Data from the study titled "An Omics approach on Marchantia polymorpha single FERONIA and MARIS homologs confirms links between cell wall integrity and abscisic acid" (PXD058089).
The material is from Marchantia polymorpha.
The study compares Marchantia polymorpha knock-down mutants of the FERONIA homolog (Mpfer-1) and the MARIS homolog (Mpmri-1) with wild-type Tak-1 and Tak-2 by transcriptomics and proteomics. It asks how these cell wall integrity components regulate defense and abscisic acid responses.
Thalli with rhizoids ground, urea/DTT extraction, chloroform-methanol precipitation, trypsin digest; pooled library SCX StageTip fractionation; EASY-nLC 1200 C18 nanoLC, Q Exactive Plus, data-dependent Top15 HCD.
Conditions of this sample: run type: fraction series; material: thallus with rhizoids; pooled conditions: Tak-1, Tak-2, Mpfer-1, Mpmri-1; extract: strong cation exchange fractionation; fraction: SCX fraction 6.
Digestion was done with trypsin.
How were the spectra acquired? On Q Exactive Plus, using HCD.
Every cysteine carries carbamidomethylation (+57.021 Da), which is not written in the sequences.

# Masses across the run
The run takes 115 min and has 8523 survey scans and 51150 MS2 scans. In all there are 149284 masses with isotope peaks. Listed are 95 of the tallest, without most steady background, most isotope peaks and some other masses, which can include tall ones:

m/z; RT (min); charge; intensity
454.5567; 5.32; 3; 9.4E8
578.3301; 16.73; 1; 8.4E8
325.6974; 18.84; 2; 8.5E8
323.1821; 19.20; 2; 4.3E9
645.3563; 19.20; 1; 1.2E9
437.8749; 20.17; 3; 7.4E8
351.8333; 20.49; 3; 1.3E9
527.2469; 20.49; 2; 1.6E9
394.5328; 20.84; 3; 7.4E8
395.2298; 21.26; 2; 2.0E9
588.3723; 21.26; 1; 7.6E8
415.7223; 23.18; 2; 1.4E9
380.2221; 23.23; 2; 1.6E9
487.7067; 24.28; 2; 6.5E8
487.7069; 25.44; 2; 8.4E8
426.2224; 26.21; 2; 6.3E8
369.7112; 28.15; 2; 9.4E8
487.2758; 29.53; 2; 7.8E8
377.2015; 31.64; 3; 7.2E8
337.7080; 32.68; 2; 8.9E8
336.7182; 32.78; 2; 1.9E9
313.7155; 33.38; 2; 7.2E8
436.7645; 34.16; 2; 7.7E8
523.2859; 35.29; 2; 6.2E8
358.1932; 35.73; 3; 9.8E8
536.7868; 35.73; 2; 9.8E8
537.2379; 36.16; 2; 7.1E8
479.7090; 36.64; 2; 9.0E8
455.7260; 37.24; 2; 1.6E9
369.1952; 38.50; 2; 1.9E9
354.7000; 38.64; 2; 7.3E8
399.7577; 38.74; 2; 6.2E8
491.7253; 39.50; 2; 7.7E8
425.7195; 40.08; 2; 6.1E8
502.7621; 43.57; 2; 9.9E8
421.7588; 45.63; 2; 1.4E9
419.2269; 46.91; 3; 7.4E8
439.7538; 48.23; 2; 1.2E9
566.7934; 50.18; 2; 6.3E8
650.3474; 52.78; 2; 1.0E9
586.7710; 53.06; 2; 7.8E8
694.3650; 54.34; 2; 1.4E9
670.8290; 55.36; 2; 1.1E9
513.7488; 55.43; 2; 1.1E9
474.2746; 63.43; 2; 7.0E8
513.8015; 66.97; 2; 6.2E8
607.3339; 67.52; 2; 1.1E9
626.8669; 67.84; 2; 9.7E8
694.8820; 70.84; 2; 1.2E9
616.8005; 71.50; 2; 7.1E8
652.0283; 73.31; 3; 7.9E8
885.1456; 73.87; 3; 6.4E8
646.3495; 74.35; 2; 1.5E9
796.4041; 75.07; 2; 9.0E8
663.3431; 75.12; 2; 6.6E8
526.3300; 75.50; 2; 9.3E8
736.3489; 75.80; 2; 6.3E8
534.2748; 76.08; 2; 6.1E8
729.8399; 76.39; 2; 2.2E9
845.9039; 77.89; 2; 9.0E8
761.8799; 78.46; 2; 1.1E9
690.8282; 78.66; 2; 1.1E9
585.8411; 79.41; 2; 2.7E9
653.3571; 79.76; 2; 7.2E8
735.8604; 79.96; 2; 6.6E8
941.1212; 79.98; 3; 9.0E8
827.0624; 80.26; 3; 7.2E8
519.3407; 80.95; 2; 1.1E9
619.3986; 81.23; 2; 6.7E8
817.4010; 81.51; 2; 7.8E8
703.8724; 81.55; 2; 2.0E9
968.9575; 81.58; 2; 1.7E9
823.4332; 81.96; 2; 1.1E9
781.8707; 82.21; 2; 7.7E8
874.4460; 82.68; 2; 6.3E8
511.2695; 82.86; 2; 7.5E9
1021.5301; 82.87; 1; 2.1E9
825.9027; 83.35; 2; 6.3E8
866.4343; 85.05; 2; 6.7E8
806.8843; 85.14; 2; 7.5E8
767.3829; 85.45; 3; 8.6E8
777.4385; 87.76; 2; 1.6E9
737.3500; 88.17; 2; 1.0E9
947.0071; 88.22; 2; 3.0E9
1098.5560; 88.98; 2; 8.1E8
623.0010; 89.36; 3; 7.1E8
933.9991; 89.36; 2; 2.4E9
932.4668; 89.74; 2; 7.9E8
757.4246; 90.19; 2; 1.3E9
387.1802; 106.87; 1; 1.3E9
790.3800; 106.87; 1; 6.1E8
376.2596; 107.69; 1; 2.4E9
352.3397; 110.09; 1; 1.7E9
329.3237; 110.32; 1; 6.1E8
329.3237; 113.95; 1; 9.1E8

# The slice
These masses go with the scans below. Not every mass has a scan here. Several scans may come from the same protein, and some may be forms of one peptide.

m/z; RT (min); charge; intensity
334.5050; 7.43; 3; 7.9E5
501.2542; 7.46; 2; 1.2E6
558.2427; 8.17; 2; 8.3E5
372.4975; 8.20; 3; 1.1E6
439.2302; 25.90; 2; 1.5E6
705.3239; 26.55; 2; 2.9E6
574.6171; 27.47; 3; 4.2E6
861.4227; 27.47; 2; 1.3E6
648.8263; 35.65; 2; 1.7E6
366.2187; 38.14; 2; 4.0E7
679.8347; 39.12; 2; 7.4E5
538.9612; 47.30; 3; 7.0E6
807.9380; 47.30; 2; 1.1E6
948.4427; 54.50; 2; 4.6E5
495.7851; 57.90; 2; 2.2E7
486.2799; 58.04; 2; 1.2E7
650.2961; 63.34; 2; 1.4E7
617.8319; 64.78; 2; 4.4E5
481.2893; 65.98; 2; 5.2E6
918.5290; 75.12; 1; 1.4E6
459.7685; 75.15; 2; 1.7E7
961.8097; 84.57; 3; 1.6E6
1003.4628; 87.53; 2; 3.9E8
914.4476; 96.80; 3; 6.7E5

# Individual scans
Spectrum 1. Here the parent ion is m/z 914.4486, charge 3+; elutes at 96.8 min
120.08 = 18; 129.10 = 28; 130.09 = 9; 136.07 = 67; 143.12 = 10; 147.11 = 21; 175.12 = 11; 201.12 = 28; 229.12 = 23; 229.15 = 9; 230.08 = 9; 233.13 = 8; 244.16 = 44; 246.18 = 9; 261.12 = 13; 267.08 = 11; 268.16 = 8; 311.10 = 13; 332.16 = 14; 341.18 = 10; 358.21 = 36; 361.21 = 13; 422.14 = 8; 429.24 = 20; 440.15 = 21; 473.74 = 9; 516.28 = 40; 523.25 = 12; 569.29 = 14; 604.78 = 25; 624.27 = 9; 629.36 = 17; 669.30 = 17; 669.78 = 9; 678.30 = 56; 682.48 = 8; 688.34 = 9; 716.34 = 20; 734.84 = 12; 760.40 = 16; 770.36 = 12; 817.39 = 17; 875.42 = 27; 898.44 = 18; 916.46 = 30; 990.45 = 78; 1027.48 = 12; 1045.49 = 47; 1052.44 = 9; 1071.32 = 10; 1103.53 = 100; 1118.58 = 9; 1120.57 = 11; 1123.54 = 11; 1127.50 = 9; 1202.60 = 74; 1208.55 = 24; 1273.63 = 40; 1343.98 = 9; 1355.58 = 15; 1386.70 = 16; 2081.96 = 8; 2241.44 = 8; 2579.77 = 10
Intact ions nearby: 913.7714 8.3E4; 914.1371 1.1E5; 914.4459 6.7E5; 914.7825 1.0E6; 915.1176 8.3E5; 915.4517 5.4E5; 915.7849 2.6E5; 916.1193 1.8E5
ID: DITKEETVEYM(ox)LAVIDDMLSANPK
Reliability: confident, 99%
Fragment matches: 1103.53: y10, 990.45: y9, 1202.60: y11, 136.07: Imm-Y, 678.30: b11 2+, 1045.49: b9, 244.16: y2, 516.28: y5, 1273.63: y12, 358.21: y3, 916.46: b8, 129.10: y1-H2O, 201.12: a2, 875.42: y8, 604.78: b10 2+, 1208.55: b10, 229.12: b2, 147.11: y1, 440.15: internal EYM(ox), 429.24: y4, 716.34: b6, 898.44: b8-H2O, 817.39: b7, 669.30: b11-H2O 2+, 629.36: y6, 1386.70: y13, 760.40: y7, 1355.58: b11, 332.16: internal M(ox)LA, 569.29: b5-H2O, 311.10: internal YM(ox), 261.12: internal M(ox)L, 734.84: b12 2+, 770.36: b13 2+, 523.25: b9 2+, 1027.48: b9-H2O, 341.18: y3-NH3, 130.09: y1-NH3, 669.78: b11-NH3 2+, 233.13: internal M(ox)L-CO, 422.14: internal EYM(ox)-H2O

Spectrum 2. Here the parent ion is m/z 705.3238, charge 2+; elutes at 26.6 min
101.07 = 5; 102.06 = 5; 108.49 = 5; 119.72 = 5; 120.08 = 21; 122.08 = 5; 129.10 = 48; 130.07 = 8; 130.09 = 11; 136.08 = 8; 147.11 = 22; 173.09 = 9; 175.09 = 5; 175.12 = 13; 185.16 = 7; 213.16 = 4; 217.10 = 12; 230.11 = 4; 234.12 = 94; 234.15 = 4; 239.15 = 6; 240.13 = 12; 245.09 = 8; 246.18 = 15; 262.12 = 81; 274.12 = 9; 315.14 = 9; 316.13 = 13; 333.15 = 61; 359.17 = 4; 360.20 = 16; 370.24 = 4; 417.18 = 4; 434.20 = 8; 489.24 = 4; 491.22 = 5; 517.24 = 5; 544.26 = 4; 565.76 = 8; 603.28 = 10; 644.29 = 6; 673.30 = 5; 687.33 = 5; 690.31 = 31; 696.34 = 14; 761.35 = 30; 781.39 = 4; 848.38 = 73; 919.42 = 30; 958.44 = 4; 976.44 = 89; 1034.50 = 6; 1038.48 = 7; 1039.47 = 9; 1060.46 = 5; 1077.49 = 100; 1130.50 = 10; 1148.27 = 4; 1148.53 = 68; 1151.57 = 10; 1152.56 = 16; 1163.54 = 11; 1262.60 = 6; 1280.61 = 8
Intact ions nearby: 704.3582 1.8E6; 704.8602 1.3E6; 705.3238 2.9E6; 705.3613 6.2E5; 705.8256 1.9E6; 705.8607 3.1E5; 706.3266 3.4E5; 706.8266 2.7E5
ID: NFATGASASNEGQR
Reliability: confident, 99%
Fragment matches: 1077.49: y11, 234.12: a2, 976.44: y10, 262.12: b2, 848.38: y8, 1148.53: y12, 333.15: b3, 690.31: y6, 919.42: y9, 761.35: y7, 120.08: Imm-F, 360.20: y3, 175.12: y1, 316.13: b3-NH3, 603.28: y5, 315.14: b3-H2O, 173.09: internal AT, 434.20: b4, 245.09: b2-NH3, 565.76: y12-H2O 2+, 101.07: Imm-Q, 102.06: Imm-E, 1060.46: y11-NH3, 491.22: b5, 417.18: b4-NH3, 489.24: y4, 230.11: internal ATG, 544.26: b6-H2O

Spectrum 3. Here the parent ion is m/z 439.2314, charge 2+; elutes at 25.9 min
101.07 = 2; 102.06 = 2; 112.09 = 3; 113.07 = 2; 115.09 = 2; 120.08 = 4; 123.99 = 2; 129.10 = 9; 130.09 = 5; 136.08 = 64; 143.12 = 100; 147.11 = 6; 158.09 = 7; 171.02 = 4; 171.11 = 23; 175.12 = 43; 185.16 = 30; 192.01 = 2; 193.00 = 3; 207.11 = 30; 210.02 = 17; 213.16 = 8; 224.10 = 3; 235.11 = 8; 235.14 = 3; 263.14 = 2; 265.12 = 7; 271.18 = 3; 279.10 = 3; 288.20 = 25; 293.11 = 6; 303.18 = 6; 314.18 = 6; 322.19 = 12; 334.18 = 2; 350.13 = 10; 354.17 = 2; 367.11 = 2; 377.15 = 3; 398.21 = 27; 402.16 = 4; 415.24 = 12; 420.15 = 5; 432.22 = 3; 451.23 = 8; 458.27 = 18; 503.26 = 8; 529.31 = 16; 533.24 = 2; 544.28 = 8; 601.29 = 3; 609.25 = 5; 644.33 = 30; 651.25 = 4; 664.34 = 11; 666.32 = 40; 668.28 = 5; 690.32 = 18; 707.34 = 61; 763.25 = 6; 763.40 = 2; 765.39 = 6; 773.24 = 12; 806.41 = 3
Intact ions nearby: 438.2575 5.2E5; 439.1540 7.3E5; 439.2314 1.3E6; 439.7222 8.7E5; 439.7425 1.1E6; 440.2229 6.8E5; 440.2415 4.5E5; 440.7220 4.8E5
ID: unknown

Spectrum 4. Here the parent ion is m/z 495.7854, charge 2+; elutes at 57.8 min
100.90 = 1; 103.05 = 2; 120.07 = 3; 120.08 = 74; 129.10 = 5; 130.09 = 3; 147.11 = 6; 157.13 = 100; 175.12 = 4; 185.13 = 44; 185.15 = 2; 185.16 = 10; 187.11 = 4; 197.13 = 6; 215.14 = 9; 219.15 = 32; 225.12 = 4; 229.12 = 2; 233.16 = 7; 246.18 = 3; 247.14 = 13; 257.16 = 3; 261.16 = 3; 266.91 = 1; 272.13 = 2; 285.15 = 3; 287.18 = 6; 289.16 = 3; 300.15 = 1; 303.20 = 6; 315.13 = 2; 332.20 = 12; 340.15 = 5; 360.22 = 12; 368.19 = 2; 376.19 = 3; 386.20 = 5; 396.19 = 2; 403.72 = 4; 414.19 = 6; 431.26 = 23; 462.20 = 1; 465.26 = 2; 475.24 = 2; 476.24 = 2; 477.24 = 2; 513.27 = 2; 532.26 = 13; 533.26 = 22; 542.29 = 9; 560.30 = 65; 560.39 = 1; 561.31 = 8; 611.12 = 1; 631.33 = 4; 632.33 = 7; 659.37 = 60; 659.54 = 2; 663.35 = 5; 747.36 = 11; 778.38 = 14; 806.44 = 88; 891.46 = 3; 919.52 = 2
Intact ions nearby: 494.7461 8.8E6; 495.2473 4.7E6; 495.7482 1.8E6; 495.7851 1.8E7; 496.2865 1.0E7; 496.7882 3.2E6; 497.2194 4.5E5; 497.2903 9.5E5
ID: ALFVEAGGVK
Reliability: confident, 99%
Fragment matches: 157.13: a2, 806.44: y8, 120.08: Imm-F, 560.30: b5, 659.37: y7, 185.13: b2, 219.15: internal FV-CO, 431.26: b4, 247.14: internal FV, 360.22: y4, 332.20: b3, 542.29: b5-H2O, 233.16: internal LF-CO, 147.11: y1, 303.20: y3, 129.10: y1-H2O, 403.72: y8 2+, 130.09: y1-NH3, 376.19: internal FVE, 246.18: y2, 261.16: internal LF, 285.15: internal AGGV, 919.52: y9, 229.12: internal VE, 315.13: internal EAGG, 300.15: internal VEA

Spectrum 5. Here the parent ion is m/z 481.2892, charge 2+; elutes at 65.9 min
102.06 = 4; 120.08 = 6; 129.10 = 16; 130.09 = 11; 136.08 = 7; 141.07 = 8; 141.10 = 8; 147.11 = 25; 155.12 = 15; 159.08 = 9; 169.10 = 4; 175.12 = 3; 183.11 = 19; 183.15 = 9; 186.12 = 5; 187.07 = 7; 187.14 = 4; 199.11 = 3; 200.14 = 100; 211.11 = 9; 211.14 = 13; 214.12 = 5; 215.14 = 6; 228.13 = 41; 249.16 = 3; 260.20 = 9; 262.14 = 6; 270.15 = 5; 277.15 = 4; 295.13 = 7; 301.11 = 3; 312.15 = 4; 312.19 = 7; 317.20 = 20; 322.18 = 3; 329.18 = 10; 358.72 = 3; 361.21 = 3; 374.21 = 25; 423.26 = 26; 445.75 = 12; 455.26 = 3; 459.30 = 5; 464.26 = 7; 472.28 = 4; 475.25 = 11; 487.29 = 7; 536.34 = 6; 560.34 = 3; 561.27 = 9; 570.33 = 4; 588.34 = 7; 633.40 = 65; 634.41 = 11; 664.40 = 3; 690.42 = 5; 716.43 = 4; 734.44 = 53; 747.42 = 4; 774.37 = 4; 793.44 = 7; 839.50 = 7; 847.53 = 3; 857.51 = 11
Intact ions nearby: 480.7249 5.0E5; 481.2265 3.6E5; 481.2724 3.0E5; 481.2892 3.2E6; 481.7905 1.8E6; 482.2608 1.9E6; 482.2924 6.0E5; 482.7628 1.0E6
ID: NLTPIYLK
Reliability: confident, 99%
Fragment matches: 200.14: a2, 633.40: y5, 734.44: y6, 228.13: b2, 423.26: y3, 147.11: y1, 374.21: internal PIY, 317.20: y5 2+, 129.10: y1-H2O, 211.14: internal PI, 130.09: y1-NH3, 475.25: internal TPIY, 329.18: b3, 211.11: b2-NH3, 260.20: y2, 183.15: internal PI-CO, 487.29: internal PIYL, 136.08: Imm-Y, 312.19: internal LTP, 215.14: internal LT, 536.34: y4, 312.15: b3-NH3, 716.43: y6-H2O, 277.15: internal IY, 187.14: internal LT-CO, 472.28: precursor-H2O 2+, 249.16: internal IY-CO, 847.53: y7, 199.11: internal TP, 358.72: y6-H2O 2+

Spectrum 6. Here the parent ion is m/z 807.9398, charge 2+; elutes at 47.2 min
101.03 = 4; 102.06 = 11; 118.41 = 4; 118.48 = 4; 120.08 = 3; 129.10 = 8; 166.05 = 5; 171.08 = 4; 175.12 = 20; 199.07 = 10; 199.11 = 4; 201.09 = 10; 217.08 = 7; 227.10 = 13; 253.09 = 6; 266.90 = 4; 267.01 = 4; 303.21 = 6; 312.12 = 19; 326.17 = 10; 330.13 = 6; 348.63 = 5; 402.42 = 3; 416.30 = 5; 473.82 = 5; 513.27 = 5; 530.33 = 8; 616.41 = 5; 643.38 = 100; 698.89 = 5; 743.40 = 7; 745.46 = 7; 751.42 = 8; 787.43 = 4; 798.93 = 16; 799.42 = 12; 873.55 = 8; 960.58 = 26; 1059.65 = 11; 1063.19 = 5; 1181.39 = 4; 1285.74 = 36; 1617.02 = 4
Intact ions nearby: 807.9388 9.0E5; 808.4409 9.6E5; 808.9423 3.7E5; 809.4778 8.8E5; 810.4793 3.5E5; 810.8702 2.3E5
ID: (ac)-ASEPEVSKETVLKR
Reliability: confident, 99%
Fragment matches: 643.38: y11 2+, 1285.74: y11, 960.58: y8, 175.12: y1, 312.12: b3-H2O, 798.93: precursor-H2O 2+, 227.10: internal EP, 799.42: precursor-NH3 2+, 1059.65: y9, 102.06: Imm-E, 326.17: internal PEV, 201.09: b2, 199.07: internal SE-H2O, 530.33: y9 2+, 751.42: y13 2+, 873.55: y7, 745.46: y6, 217.08: internal SE, 303.21: y2, 330.13: b3, 416.30: y3, 616.41: y5, 698.89: y12-H2O 2+, 199.11: internal EP-CO

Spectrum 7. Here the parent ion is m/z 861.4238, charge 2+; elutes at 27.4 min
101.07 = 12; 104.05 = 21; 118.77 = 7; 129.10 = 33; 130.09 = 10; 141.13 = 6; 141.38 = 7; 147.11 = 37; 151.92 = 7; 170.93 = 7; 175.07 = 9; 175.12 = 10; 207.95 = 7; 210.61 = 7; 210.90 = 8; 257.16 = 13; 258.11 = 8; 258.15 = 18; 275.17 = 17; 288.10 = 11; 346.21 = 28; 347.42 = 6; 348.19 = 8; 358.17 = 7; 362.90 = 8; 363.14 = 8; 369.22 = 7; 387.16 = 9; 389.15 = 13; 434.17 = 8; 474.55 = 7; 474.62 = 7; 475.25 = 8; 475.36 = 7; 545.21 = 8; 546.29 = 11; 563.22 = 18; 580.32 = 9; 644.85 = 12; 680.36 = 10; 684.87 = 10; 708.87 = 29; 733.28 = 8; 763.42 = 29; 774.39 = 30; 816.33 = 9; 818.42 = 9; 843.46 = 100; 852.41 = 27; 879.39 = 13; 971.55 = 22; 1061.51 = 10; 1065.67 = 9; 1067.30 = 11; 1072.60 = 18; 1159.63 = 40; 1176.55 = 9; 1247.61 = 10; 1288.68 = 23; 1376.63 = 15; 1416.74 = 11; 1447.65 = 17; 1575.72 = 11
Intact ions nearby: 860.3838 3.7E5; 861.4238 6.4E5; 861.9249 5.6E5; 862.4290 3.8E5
ID: SSMGAESTKPTVAEAQK
Reliability: confident, 99%
Fragment matches: 843.46: y8, 1159.63: y11, 147.11: y1, 129.10: y1-H2O, 774.39: y15 2+, 708.87: y14 2+, 346.21: y3, 852.41: precursor-H2O 2+, 1288.68: y12, 971.55: y9, 104.05: Imm-M, 563.22: b6, 1072.60: y10, 258.15: y2-NH3, 1447.65: b15, 275.17: y2, 1376.63: b14, 257.16: y2-H2O, 389.15: internal MGAE, 879.39: b9, 101.07: Imm-Q, 644.85: y12 2+, 1416.74: y14, 288.10: b3-H2O, 1575.72: b16, 546.29: y5, 680.36: y13 2+, 130.09: y1-NH3, 1247.61: b13, 1176.55: b12, 580.32: y11 2+, 175.07: b2, 434.17: b5, 475.25: y4, 258.11: internal GAE, 363.14: b4, 733.28: b8-H2O, 545.21: b6-H2O, 369.22: internal PTVA

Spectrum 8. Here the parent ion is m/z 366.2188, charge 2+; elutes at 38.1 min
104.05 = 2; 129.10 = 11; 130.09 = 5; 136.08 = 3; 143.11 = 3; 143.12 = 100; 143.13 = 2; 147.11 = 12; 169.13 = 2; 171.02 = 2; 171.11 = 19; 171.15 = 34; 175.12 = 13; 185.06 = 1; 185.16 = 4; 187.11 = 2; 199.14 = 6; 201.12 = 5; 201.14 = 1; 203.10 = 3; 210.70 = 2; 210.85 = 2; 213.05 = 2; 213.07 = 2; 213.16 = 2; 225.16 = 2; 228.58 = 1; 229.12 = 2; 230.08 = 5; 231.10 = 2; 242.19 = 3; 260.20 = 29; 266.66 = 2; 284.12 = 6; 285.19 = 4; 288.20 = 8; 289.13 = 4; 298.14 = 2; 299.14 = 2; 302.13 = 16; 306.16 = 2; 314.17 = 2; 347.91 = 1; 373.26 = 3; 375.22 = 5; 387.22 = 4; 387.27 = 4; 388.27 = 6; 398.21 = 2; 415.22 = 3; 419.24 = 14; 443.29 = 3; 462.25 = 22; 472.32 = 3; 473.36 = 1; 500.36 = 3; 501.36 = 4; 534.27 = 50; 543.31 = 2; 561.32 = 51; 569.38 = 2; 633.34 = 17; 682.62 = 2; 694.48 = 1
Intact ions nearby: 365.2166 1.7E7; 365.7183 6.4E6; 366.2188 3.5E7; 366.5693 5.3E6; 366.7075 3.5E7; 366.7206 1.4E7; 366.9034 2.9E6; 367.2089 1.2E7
ID: GIVSDLK
Reliability: probable, 85%
Lower-ranked matches: anything else (unlikely, 15%)
Fragment matches: 143.12: a2, 561.32: y5, 260.20: y2, 462.25: y4, 171.11: b2, 302.13: internal VSD, 147.11: y1, 129.10: y1-H2O, 284.12: internal VSD-H2O, 201.12: internal DL-CO, 130.09: y1-NH3, 375.22: y3, 185.16: internal IV-CO, 242.19: a3, 415.22: internal IVSD, 543.31: y5-H2O, 229.12: internal DL, 187.11: internal VS, 213.16: internal IV

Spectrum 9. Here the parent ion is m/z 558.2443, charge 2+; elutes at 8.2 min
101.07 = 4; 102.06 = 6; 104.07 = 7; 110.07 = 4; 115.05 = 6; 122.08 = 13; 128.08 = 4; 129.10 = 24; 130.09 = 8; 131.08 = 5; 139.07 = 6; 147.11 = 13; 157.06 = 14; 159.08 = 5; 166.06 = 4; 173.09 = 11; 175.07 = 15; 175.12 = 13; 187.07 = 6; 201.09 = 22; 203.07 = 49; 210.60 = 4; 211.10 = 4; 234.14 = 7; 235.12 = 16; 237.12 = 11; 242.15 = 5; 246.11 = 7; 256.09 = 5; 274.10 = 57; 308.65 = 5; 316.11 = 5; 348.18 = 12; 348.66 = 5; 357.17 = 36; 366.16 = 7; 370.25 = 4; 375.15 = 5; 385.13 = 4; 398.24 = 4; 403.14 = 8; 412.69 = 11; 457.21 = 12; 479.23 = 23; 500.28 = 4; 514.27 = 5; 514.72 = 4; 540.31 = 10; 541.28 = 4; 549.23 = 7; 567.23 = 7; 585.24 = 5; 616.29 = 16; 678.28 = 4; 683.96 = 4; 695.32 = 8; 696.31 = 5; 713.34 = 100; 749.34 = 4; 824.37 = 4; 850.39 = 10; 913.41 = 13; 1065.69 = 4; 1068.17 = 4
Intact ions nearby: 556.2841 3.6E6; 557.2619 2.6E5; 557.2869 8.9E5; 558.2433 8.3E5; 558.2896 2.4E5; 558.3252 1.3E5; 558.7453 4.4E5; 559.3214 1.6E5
ID: SDAEPHMNSK
Reliability: confident, 99%
Fragment matches: 713.34: y6, 274.10: b3, 203.07: b2, 357.17: y6 2+, 129.10: y1-H2O, 479.23: y4, 201.09: internal AE, 616.29: y5, 235.12: internal PH, 175.07: a2, 147.11: y1, 913.41: y8, 457.21: y8 2+, 348.18: y3, 412.69: y7-H2O 2+, 173.09: internal AE-CO, 695.32: y6-H2O, 403.14: b4, 130.09: y1-NH3, 366.16: internal PHM, 549.23: precursor-H2O 2+, 246.11: a3, 234.14: y2, 567.23: internal PHMNS, 102.06: Imm-E, 187.07: internal DA, 375.15: a4, 308.65: y5 2+, 316.11: internal DAE, 696.31: y6-NH3, 256.09: b3-H2O, 159.08: internal DA-CO, 348.66: y6-NH3 2+, 824.37: y7-H2O, 385.13: b4-H2O, 110.07: Imm-H, 514.72: y9 2+

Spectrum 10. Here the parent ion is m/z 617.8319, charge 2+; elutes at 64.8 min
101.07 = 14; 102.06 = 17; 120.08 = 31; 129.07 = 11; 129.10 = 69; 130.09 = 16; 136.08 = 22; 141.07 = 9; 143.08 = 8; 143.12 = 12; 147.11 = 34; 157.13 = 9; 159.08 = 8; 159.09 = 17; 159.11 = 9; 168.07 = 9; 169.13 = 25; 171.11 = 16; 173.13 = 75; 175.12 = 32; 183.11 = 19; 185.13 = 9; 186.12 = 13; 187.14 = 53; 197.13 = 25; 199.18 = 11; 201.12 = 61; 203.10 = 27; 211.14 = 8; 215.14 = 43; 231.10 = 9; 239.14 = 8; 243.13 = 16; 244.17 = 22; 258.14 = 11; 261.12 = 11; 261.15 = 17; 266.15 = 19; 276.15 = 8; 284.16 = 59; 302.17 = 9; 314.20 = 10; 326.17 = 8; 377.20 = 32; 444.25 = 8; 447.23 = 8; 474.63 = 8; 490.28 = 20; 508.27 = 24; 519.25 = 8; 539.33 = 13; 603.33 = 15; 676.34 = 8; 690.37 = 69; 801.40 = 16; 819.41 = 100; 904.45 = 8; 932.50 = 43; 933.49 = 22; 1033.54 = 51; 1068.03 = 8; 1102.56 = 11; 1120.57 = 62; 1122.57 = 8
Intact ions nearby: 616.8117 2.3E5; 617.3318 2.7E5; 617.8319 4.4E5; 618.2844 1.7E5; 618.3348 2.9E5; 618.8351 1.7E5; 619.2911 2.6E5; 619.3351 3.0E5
ID: ISTLEAELTEK picked at isotope +1
Reliability: probable, 90%
Fragment matches: 819.41: y7, 173.13: a2, 129.10: y1-H2O, 690.37: y6, 1120.57: y10, 201.12: b2, 284.16: b3-H2O, 187.14: internal TL-CO, 1033.54: y9, 215.14: internal TL, 932.50: y8, 147.11: y1, 377.20: y3, 203.10: internal TE-CO, 197.13: internal TL-H2O, 508.27: y9-H2O 2+, 490.28: y4, 183.11: b2-H2O, 102.06: Imm-E, 801.40: y7-H2O, 243.13: internal LE, 130.09: y1-NH3, 1102.56: y10-H2O, 258.14: y2-H2O, 302.17: b3, 231.10: internal TE, 276.15: y2

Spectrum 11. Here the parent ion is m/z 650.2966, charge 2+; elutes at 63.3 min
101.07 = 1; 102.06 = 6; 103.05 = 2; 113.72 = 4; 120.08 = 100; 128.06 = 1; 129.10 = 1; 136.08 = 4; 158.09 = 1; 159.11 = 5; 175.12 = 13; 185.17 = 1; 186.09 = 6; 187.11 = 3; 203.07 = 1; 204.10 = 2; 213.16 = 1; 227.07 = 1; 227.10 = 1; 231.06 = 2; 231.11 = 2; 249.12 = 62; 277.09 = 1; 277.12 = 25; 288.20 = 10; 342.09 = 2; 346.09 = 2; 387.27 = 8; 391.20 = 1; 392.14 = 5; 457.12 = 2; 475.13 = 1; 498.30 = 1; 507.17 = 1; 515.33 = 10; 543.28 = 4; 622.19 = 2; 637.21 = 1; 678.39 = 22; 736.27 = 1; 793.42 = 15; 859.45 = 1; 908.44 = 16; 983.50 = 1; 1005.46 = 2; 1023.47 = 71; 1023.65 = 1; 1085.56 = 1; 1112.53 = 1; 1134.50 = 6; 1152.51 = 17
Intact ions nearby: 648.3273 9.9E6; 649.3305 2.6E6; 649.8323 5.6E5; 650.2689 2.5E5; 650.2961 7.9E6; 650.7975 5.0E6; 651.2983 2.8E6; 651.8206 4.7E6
ID: FEDDDYQVLR
Reliability: confident, 99%
Fragment matches: 120.08: Imm-F, 1023.47: y8, 249.12: a2, 277.12: b2, 678.39: y5, 1152.51: y9, 908.44: y7, 793.42: y6, 175.12: y1, 288.20: y2, 515.33: y4, 387.27: y3, 1134.50: y9-H2O, 102.06: Imm-E, 392.14: b3, 136.08: Imm-Y, 1005.46: y8-H2O, 346.09: internal DDD, 622.19: b5, 231.06: internal DD, 498.30: y4-NH3, 475.13: internal EDDD, 507.17: b4, 101.07: Imm-Q, 213.16: internal VL, 203.07: internal DD-CO, 185.17: internal VL-CO, 391.20: internal YQV, 158.09: y1-NH3

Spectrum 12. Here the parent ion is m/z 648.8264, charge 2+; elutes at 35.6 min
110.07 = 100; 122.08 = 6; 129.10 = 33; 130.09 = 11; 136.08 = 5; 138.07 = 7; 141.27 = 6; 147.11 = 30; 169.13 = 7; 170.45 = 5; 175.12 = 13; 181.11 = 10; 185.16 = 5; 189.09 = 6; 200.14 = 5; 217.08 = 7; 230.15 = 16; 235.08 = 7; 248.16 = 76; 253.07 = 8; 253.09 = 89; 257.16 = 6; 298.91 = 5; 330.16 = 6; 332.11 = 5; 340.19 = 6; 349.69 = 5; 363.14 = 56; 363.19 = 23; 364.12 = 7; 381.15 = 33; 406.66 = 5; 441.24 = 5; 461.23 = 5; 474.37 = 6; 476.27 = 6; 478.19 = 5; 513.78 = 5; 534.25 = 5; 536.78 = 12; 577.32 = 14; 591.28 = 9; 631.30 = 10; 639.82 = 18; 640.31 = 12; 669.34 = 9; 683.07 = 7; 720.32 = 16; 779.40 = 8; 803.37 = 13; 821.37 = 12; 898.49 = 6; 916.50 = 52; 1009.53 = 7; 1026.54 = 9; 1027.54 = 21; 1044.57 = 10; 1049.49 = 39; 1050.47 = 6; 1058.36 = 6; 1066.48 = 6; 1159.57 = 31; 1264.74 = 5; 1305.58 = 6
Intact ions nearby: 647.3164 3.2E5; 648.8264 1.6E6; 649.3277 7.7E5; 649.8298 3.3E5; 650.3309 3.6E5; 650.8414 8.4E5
ID: HDQPLETIDTK
Reliability: confident, 99%
Fragment matches: 110.07: Imm-H, 253.09: b2, 248.16: y2, 363.14: b3-H2O, 916.50: y8, 1049.49: b9, 129.10: y1-H2O, 381.15: b3, 1159.57: y10, 147.11: y1, 363.19: y3, 1027.54: y9-NH3, 639.82: precursor-H2O 2+, 720.32: b6, 230.15: y2-H2O, 577.32: y5, 803.37: b7-H2O, 640.31: precursor-NH3 2+, 821.37: b7, 130.09: y1-NH3, 591.28: b5, 1026.54: y9-H2O, 669.34: internal PLETID, 235.08: b2-H2O, 217.08: internal DT, 364.12: b3-NH3, 340.19: internal PLE, 476.27: y4, 330.16: internal TID, 189.09: internal DT-CO, 898.49: y8-H2O, 513.78: y9-H2O 2+

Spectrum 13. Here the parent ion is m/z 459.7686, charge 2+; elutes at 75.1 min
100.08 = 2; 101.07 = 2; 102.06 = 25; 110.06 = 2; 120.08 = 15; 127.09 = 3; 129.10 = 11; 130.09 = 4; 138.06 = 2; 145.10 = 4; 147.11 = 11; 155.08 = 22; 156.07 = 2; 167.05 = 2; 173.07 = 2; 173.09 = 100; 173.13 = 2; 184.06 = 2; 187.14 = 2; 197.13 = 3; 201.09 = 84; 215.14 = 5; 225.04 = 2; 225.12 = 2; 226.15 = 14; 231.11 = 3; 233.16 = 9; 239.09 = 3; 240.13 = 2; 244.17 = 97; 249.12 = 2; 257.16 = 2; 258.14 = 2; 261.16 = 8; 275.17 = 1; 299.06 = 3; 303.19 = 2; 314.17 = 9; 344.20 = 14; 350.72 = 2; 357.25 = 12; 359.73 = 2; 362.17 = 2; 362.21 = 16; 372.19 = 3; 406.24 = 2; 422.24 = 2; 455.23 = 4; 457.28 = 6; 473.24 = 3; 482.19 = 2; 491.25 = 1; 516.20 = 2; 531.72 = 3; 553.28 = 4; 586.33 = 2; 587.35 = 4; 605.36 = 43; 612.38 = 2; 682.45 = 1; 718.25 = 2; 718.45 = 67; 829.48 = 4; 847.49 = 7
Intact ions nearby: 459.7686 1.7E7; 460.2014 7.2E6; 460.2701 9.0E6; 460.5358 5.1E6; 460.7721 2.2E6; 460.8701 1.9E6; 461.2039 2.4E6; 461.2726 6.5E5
ID: AELFTLPK
Reliability: confident, 99%
Fragment matches: 173.09: a2, 244.17: y2, 201.09: b2, 718.45: y6, 605.36: y5, 102.06: Imm-E, 362.21: internal LFT, 120.08: Imm-F, 344.20: internal LFT-H2O, 226.15: y2-H2O, 357.25: y3, 129.10: y1-H2O, 147.11: y1, 233.16: internal LF-CO, 314.17: b3, 261.16: internal LF, 847.49: y7, 215.14: internal TL, 587.35: y5-H2O, 829.48: y7-H2O, 130.09: y1-NH3, 231.11: internal FT-H2O, 197.13: internal TL-H2O, 249.12: internal FT, 350.72: y6-H2O 2+, 187.14: internal TL-CO, 359.73: y6 2+, 303.19: y5 2+, 491.25: internal ELFT

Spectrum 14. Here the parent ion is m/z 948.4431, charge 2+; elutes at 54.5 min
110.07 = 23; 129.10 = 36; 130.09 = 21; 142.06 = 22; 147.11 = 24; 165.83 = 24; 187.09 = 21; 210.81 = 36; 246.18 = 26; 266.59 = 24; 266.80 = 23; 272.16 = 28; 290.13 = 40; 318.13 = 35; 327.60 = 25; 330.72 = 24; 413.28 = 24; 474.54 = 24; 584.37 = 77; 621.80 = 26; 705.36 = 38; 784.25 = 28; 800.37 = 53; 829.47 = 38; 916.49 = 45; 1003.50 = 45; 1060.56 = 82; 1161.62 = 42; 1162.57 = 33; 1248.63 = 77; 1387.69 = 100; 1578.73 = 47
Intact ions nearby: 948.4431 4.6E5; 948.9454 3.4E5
ID: WMSNESTGSSSSAPAAVVK
Reliability: confident, 99%
Fragment matches: 1060.56: y12, 1248.63: y14, 584.37: y6, 1578.73: y17, 916.49: y10, 1161.62: y13, 290.13: a2, 829.47: y9, 129.10: y1-H2O, 318.13: b2, 246.18: y2, 147.11: y1, 130.09: y1-NH3

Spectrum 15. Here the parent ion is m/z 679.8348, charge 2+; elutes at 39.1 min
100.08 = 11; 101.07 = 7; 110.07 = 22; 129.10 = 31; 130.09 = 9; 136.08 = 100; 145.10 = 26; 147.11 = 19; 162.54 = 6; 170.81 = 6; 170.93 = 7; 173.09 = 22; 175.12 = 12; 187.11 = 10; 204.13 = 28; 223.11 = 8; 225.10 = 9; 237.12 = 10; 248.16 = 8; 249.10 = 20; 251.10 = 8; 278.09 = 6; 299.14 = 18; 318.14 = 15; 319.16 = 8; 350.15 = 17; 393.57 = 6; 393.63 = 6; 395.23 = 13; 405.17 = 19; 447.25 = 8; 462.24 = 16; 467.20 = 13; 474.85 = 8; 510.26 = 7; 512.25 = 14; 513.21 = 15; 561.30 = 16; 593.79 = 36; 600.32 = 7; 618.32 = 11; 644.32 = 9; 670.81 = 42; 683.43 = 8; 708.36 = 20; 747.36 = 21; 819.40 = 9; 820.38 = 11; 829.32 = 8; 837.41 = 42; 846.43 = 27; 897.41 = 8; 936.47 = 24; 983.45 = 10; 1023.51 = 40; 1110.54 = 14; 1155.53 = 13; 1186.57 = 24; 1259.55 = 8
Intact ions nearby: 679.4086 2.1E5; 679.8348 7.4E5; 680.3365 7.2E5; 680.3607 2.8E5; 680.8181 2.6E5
ID: ATYSVEFNKDGK
Reliability: confident, 99%
Fragment matches: 136.08: Imm-Y, 837.41: y7, 670.81: precursor-H2O 2+, 1023.51: y9, 593.79: y10 2+, 129.10: y1-H2O, 204.13: y2, 145.10: a2, 1186.57: y10, 936.47: y8, 173.09: b2, 708.36: y6, 405.17: b4-H2O, 147.11: y1, 561.30: y5, 318.14: b3-H2O, 512.25: y9 2+, 1155.53: b10, 820.38: y7-NH3, 187.11: y2-NH3, 644.32: y11 2+, 130.09: y1-NH3, 819.40: y7-H2O, 223.11: internal YS-CO, 251.10: internal YS, 319.16: y3, 447.25: y4

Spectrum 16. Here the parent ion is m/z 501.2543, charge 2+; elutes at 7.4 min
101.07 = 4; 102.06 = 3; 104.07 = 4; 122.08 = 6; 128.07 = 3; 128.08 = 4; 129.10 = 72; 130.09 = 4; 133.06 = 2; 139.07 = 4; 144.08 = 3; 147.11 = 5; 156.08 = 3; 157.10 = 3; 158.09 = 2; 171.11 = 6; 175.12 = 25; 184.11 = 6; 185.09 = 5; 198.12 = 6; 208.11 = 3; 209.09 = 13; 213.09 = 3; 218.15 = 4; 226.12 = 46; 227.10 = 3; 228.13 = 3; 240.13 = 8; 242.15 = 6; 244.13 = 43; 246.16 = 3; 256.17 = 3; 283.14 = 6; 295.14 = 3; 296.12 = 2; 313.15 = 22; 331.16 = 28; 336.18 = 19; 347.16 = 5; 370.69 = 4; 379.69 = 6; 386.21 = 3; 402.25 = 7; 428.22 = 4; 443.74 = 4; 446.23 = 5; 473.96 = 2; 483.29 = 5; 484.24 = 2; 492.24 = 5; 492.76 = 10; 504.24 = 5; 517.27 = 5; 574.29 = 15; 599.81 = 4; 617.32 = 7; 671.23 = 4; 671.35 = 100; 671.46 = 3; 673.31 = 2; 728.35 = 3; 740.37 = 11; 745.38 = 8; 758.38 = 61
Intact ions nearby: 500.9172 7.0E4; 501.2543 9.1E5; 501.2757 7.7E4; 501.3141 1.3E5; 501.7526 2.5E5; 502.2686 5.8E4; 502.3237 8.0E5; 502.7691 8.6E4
ID: DKSPGAVGDR
Reliability: confident, 99%
Fragment matches: 671.35: y7, 129.10: internal VG-CO, 758.38: y8, 226.12: b2-H2O, 244.13: b2, 331.16: b3, 175.12: y1, 313.15: b3-H2O, 336.18: y7 2+, 574.29: y6, 740.37: y8-H2O, 171.11: internal AV, 379.69: y8 2+, 446.23: y4, 492.24: precursor-H2O 2+, 185.09: internal SP, 347.16: y3, 517.27: y5, 428.22: y4-H2O, 370.69: y8-H2O 2+, 443.74: y9 2+, 157.10: internal VG, 228.13: internal GAV, 227.10: b2-NH3, 158.09: y1-NH3

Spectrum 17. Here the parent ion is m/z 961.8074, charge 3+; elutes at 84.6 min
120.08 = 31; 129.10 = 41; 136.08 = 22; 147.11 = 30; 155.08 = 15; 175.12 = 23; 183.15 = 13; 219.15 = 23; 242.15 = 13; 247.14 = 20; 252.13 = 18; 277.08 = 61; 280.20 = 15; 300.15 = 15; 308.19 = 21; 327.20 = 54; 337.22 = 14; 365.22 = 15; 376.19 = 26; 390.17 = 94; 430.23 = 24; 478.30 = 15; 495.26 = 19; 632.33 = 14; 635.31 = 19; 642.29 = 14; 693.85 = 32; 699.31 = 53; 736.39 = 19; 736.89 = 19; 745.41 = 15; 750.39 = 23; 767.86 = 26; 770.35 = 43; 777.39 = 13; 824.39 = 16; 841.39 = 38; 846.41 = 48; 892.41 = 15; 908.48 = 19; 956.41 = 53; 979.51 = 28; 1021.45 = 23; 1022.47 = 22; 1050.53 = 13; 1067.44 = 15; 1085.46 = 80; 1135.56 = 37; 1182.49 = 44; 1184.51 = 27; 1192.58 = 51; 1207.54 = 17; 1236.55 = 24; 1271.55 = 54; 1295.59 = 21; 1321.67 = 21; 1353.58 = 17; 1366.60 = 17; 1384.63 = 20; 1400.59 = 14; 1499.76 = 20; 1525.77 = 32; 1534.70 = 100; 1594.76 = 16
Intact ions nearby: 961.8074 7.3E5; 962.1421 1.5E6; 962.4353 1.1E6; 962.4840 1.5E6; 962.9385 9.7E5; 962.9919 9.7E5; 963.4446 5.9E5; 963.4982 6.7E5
ID: VKVDYDNSTLGPPILSVEDAAGM(ox)NSFK
Reliability: confident, 99%
Fragment matches: 1085.46: y10, 1271.55: y12, 699.31: y6, 956.41: y9, 1192.58: b11, 846.41: y16 2+, 770.35: y7, 129.10: y1-H2O, 841.39: y8, 1135.56: b10, 693.85: b13 2+, 120.08: Imm-F, 147.11: y1, 1184.51: y11, 750.39: b14 2+, 1021.45: y10-CH4SO, 136.08: Imm-Y, 1022.47: b9, 308.19: internal PPI, 1499.76: b14, 1384.63: y13, 635.31: y6-CH4SO, 495.26: y4, 252.13: internal GPP, 1366.60: y13-H2O, 1594.76: y15, 1067.44: y10-H2O, 155.08: internal GP, 892.41: y9-CH4SO, 365.22: internal LGPP, 642.29: y5, 777.39: y8-CH4SO
Probable co-eluting peptide: LEGVGFQDVAYINSGLNK, 2+, precursor 962.50. Ions: 300.15: b3, 908.48: y8, 979.51: y9, 1321.67: y12

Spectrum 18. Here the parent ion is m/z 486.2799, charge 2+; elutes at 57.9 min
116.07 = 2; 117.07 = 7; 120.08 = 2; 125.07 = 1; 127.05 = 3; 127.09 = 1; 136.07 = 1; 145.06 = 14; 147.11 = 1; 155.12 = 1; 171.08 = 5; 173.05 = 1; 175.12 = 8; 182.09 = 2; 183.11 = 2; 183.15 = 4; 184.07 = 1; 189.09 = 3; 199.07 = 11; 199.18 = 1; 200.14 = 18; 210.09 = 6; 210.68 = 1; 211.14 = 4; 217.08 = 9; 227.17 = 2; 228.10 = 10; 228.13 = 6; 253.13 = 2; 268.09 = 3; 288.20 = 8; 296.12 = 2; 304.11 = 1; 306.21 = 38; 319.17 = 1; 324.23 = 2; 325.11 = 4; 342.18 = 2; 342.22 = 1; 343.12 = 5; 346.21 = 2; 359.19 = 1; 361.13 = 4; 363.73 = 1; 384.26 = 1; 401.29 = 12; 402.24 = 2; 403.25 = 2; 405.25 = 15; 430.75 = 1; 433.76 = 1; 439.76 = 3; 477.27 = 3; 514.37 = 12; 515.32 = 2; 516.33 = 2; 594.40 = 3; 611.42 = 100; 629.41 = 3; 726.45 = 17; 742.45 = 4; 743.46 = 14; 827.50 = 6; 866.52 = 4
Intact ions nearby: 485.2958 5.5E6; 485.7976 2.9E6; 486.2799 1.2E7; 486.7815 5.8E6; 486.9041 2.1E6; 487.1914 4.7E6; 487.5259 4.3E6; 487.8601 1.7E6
ID: GSTDPLLIR
Reliability: confident, 99%
Fragment matches: 611.42: y5, 306.21: y5 2+, 726.45: y6, 405.25: y7-H2O 2+, 145.06: b2, 514.37: y4, 401.29: y3, 199.07: internal TD-H2O, 228.10: b3-H2O, 217.08: internal TD, 175.12: y1, 288.20: y2, 117.07: a2, 827.50: y7, 343.12: b4-H2O, 171.08: internal ST-H2O, 183.15: internal PL-CO, 211.14: internal PL, 361.13: b4, 189.09: internal ST, 127.05: b2-H2O, 594.40: y5-NH3, 477.27: precursor-H2O 2+, 324.23: internal PLL, 227.17: internal LL, 384.26: y3-NH3, 363.73: y6 2+, 199.18: internal LL-CO, 304.11: internal STD

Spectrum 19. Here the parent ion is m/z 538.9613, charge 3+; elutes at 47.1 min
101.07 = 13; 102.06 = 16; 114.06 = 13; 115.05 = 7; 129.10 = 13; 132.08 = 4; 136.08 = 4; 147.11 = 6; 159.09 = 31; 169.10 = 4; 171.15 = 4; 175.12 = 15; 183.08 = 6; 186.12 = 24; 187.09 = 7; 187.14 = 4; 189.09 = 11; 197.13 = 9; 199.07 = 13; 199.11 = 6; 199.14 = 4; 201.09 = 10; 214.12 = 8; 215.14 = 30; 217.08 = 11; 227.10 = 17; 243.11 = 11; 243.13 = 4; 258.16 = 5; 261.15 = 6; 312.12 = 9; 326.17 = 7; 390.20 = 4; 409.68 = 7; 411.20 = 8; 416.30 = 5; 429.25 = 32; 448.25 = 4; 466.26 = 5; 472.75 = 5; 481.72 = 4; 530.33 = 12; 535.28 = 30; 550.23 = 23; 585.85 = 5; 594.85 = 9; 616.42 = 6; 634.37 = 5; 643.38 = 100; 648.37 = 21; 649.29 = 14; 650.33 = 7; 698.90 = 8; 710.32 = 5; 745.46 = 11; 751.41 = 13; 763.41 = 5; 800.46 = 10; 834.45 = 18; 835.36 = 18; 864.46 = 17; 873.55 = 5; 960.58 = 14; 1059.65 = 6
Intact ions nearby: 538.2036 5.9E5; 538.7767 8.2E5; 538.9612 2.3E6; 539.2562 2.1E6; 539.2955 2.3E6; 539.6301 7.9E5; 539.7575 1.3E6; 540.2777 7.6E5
Same neutral mass as scan 6, in a different charge state and at about the same time. The peaks in common include scan 6's y5, y6, y7, y8, y9, y9 2+, y11 2+ and y13 2+.
ID: (ac)-ASEPEVSKETVLKR
Reliability: confident, 99%
Fragment matches: 643.38: y11 2+, 429.25: y11 3+, 102.06: Imm-E, 175.12: y1, 960.58: y8, 751.41: y13 2+, 114.06: b1, 530.33: y9 2+, 745.46: y6, 201.09: b2, 312.12: b3-H2O, 594.85: y10 2+, 698.90: y12-H2O 2+, 326.17: internal PEV, 1059.65: y9, 183.08: b2-H2O, 616.42: y5, 585.85: y10-H2O 2+, 634.37: y11-H2O 2+, 416.30: y3, 873.55: y7

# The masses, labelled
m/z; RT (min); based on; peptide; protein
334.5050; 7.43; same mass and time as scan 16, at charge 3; DKSPGAVGDR; CUE domain-containing protein (A0A176VWQ8)
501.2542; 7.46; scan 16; DKSPGAVGDR; CUE domain-containing protein (A0A176VWQ8)
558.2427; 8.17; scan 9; SDAEPHMNSK; Uncharacterized protein (A0A176WCU8)
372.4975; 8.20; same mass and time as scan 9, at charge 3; SDAEPHMNSK; Uncharacterized protein (A0A176WCU8)
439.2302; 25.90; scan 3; unknown; -
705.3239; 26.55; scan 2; NFATGASASNEGQR; CUE domain-containing protein (A0A176VWQ8)
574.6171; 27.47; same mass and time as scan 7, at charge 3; SSMGAESTKPTVAEAQK; FAD-binding PCMH-type domain-containing protein (A0A2R6XIP6)
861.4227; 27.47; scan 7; SSMGAESTKPTVAEAQK; FAD-binding PCMH-type domain-containing protein (A0A2R6XIP6)
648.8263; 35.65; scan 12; HDQPLETIDTK; Uncharacterized protein (A0A176WCU8)
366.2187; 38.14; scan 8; GIVSDLK; V-type proton ATPase subunit H (A0A176WBA2)
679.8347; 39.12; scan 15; ATYSVEFNKDGK; FAD-binding PCMH-type domain-containing protein (A0A2R6XIP6)
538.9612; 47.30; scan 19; (ac)-ASEPEVSKETVLKR; V-type proton ATPase subunit H (A0A176WBA2)
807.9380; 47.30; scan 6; (ac)-ASEPEVSKETVLKR; V-type proton ATPase subunit H (A0A176WBA2)
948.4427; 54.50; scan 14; WMSNESTGSSSSAPAAVVK; CUE domain-containing protein (A0A176VWQ8)
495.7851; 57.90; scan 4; ALFVEAGGVK; V-type proton ATPase subunit H (A0A176WBA2)
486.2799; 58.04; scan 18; GSTDPLLIR; FAD-binding PCMH-type domain-containing protein (A0A2R6XIP6)
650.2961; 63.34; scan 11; FEDDDYQVLR; V-type proton ATPase subunit H (A0A176WBA2)
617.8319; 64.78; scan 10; ISTLEAELTEK picked at isotope +1; Uncharacterized protein (A0A2R6X1T4)
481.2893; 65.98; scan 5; NLTPIYLK; FAD-binding PCMH-type domain-containing protein (A0A2R6XIP6)
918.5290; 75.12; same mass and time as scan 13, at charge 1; AELFTLPK; FAD-binding PCMH-type domain-containing protein (A0A2R6XIP6)
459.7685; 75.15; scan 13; AELFTLPK; FAD-binding PCMH-type domain-containing protein (A0A2R6XIP6)
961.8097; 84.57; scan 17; VKVDYDNSTLGPPILSVEDAAGM(ox)NSFK; FAD-binding PCMH-type domain-containing protein (A0A2R6XIP6)
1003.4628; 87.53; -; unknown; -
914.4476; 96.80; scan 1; DITKEETVEYM(ox)LAVIDDMLSANPK; V-type proton ATPase subunit H (A0A176WBA2)

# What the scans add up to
- Scans 1, 4, 6, 8, 11 and 19: 5 peptides of V-type proton ATPase subunit H (AXG93_4201s1610, A0A176WBA2). These scans cover residues 2-15, 68-91, 208-217, 371-380 and 414-420 of its 458 residues.
- Scans 2, 14 and 16: 3 peptides of CUE domain-containing protein (AXG93_1420s1070, A0A176VWQ8). These scans cover residues 37-55, 336-345 and 911-924 of its 1119 residues.
- Scans 5, 7, 13, 15, 17 and 18: 6 peptides of FAD-binding PCMH-type domain-containing protein (MARPO_0013s0153, A0A2R6XIP6). These scans cover residues 146-162, 786-812, 949-960, 1068-1075, 1214-1221 and 1411-1419 of its 1449 residues.
- Scans 9 and 12: 2 peptides of Uncharacterized protein (AXG93_4295s1580, A0A176WCU8). These scans cover residues 6-16 and 48-57 of its 671 residues.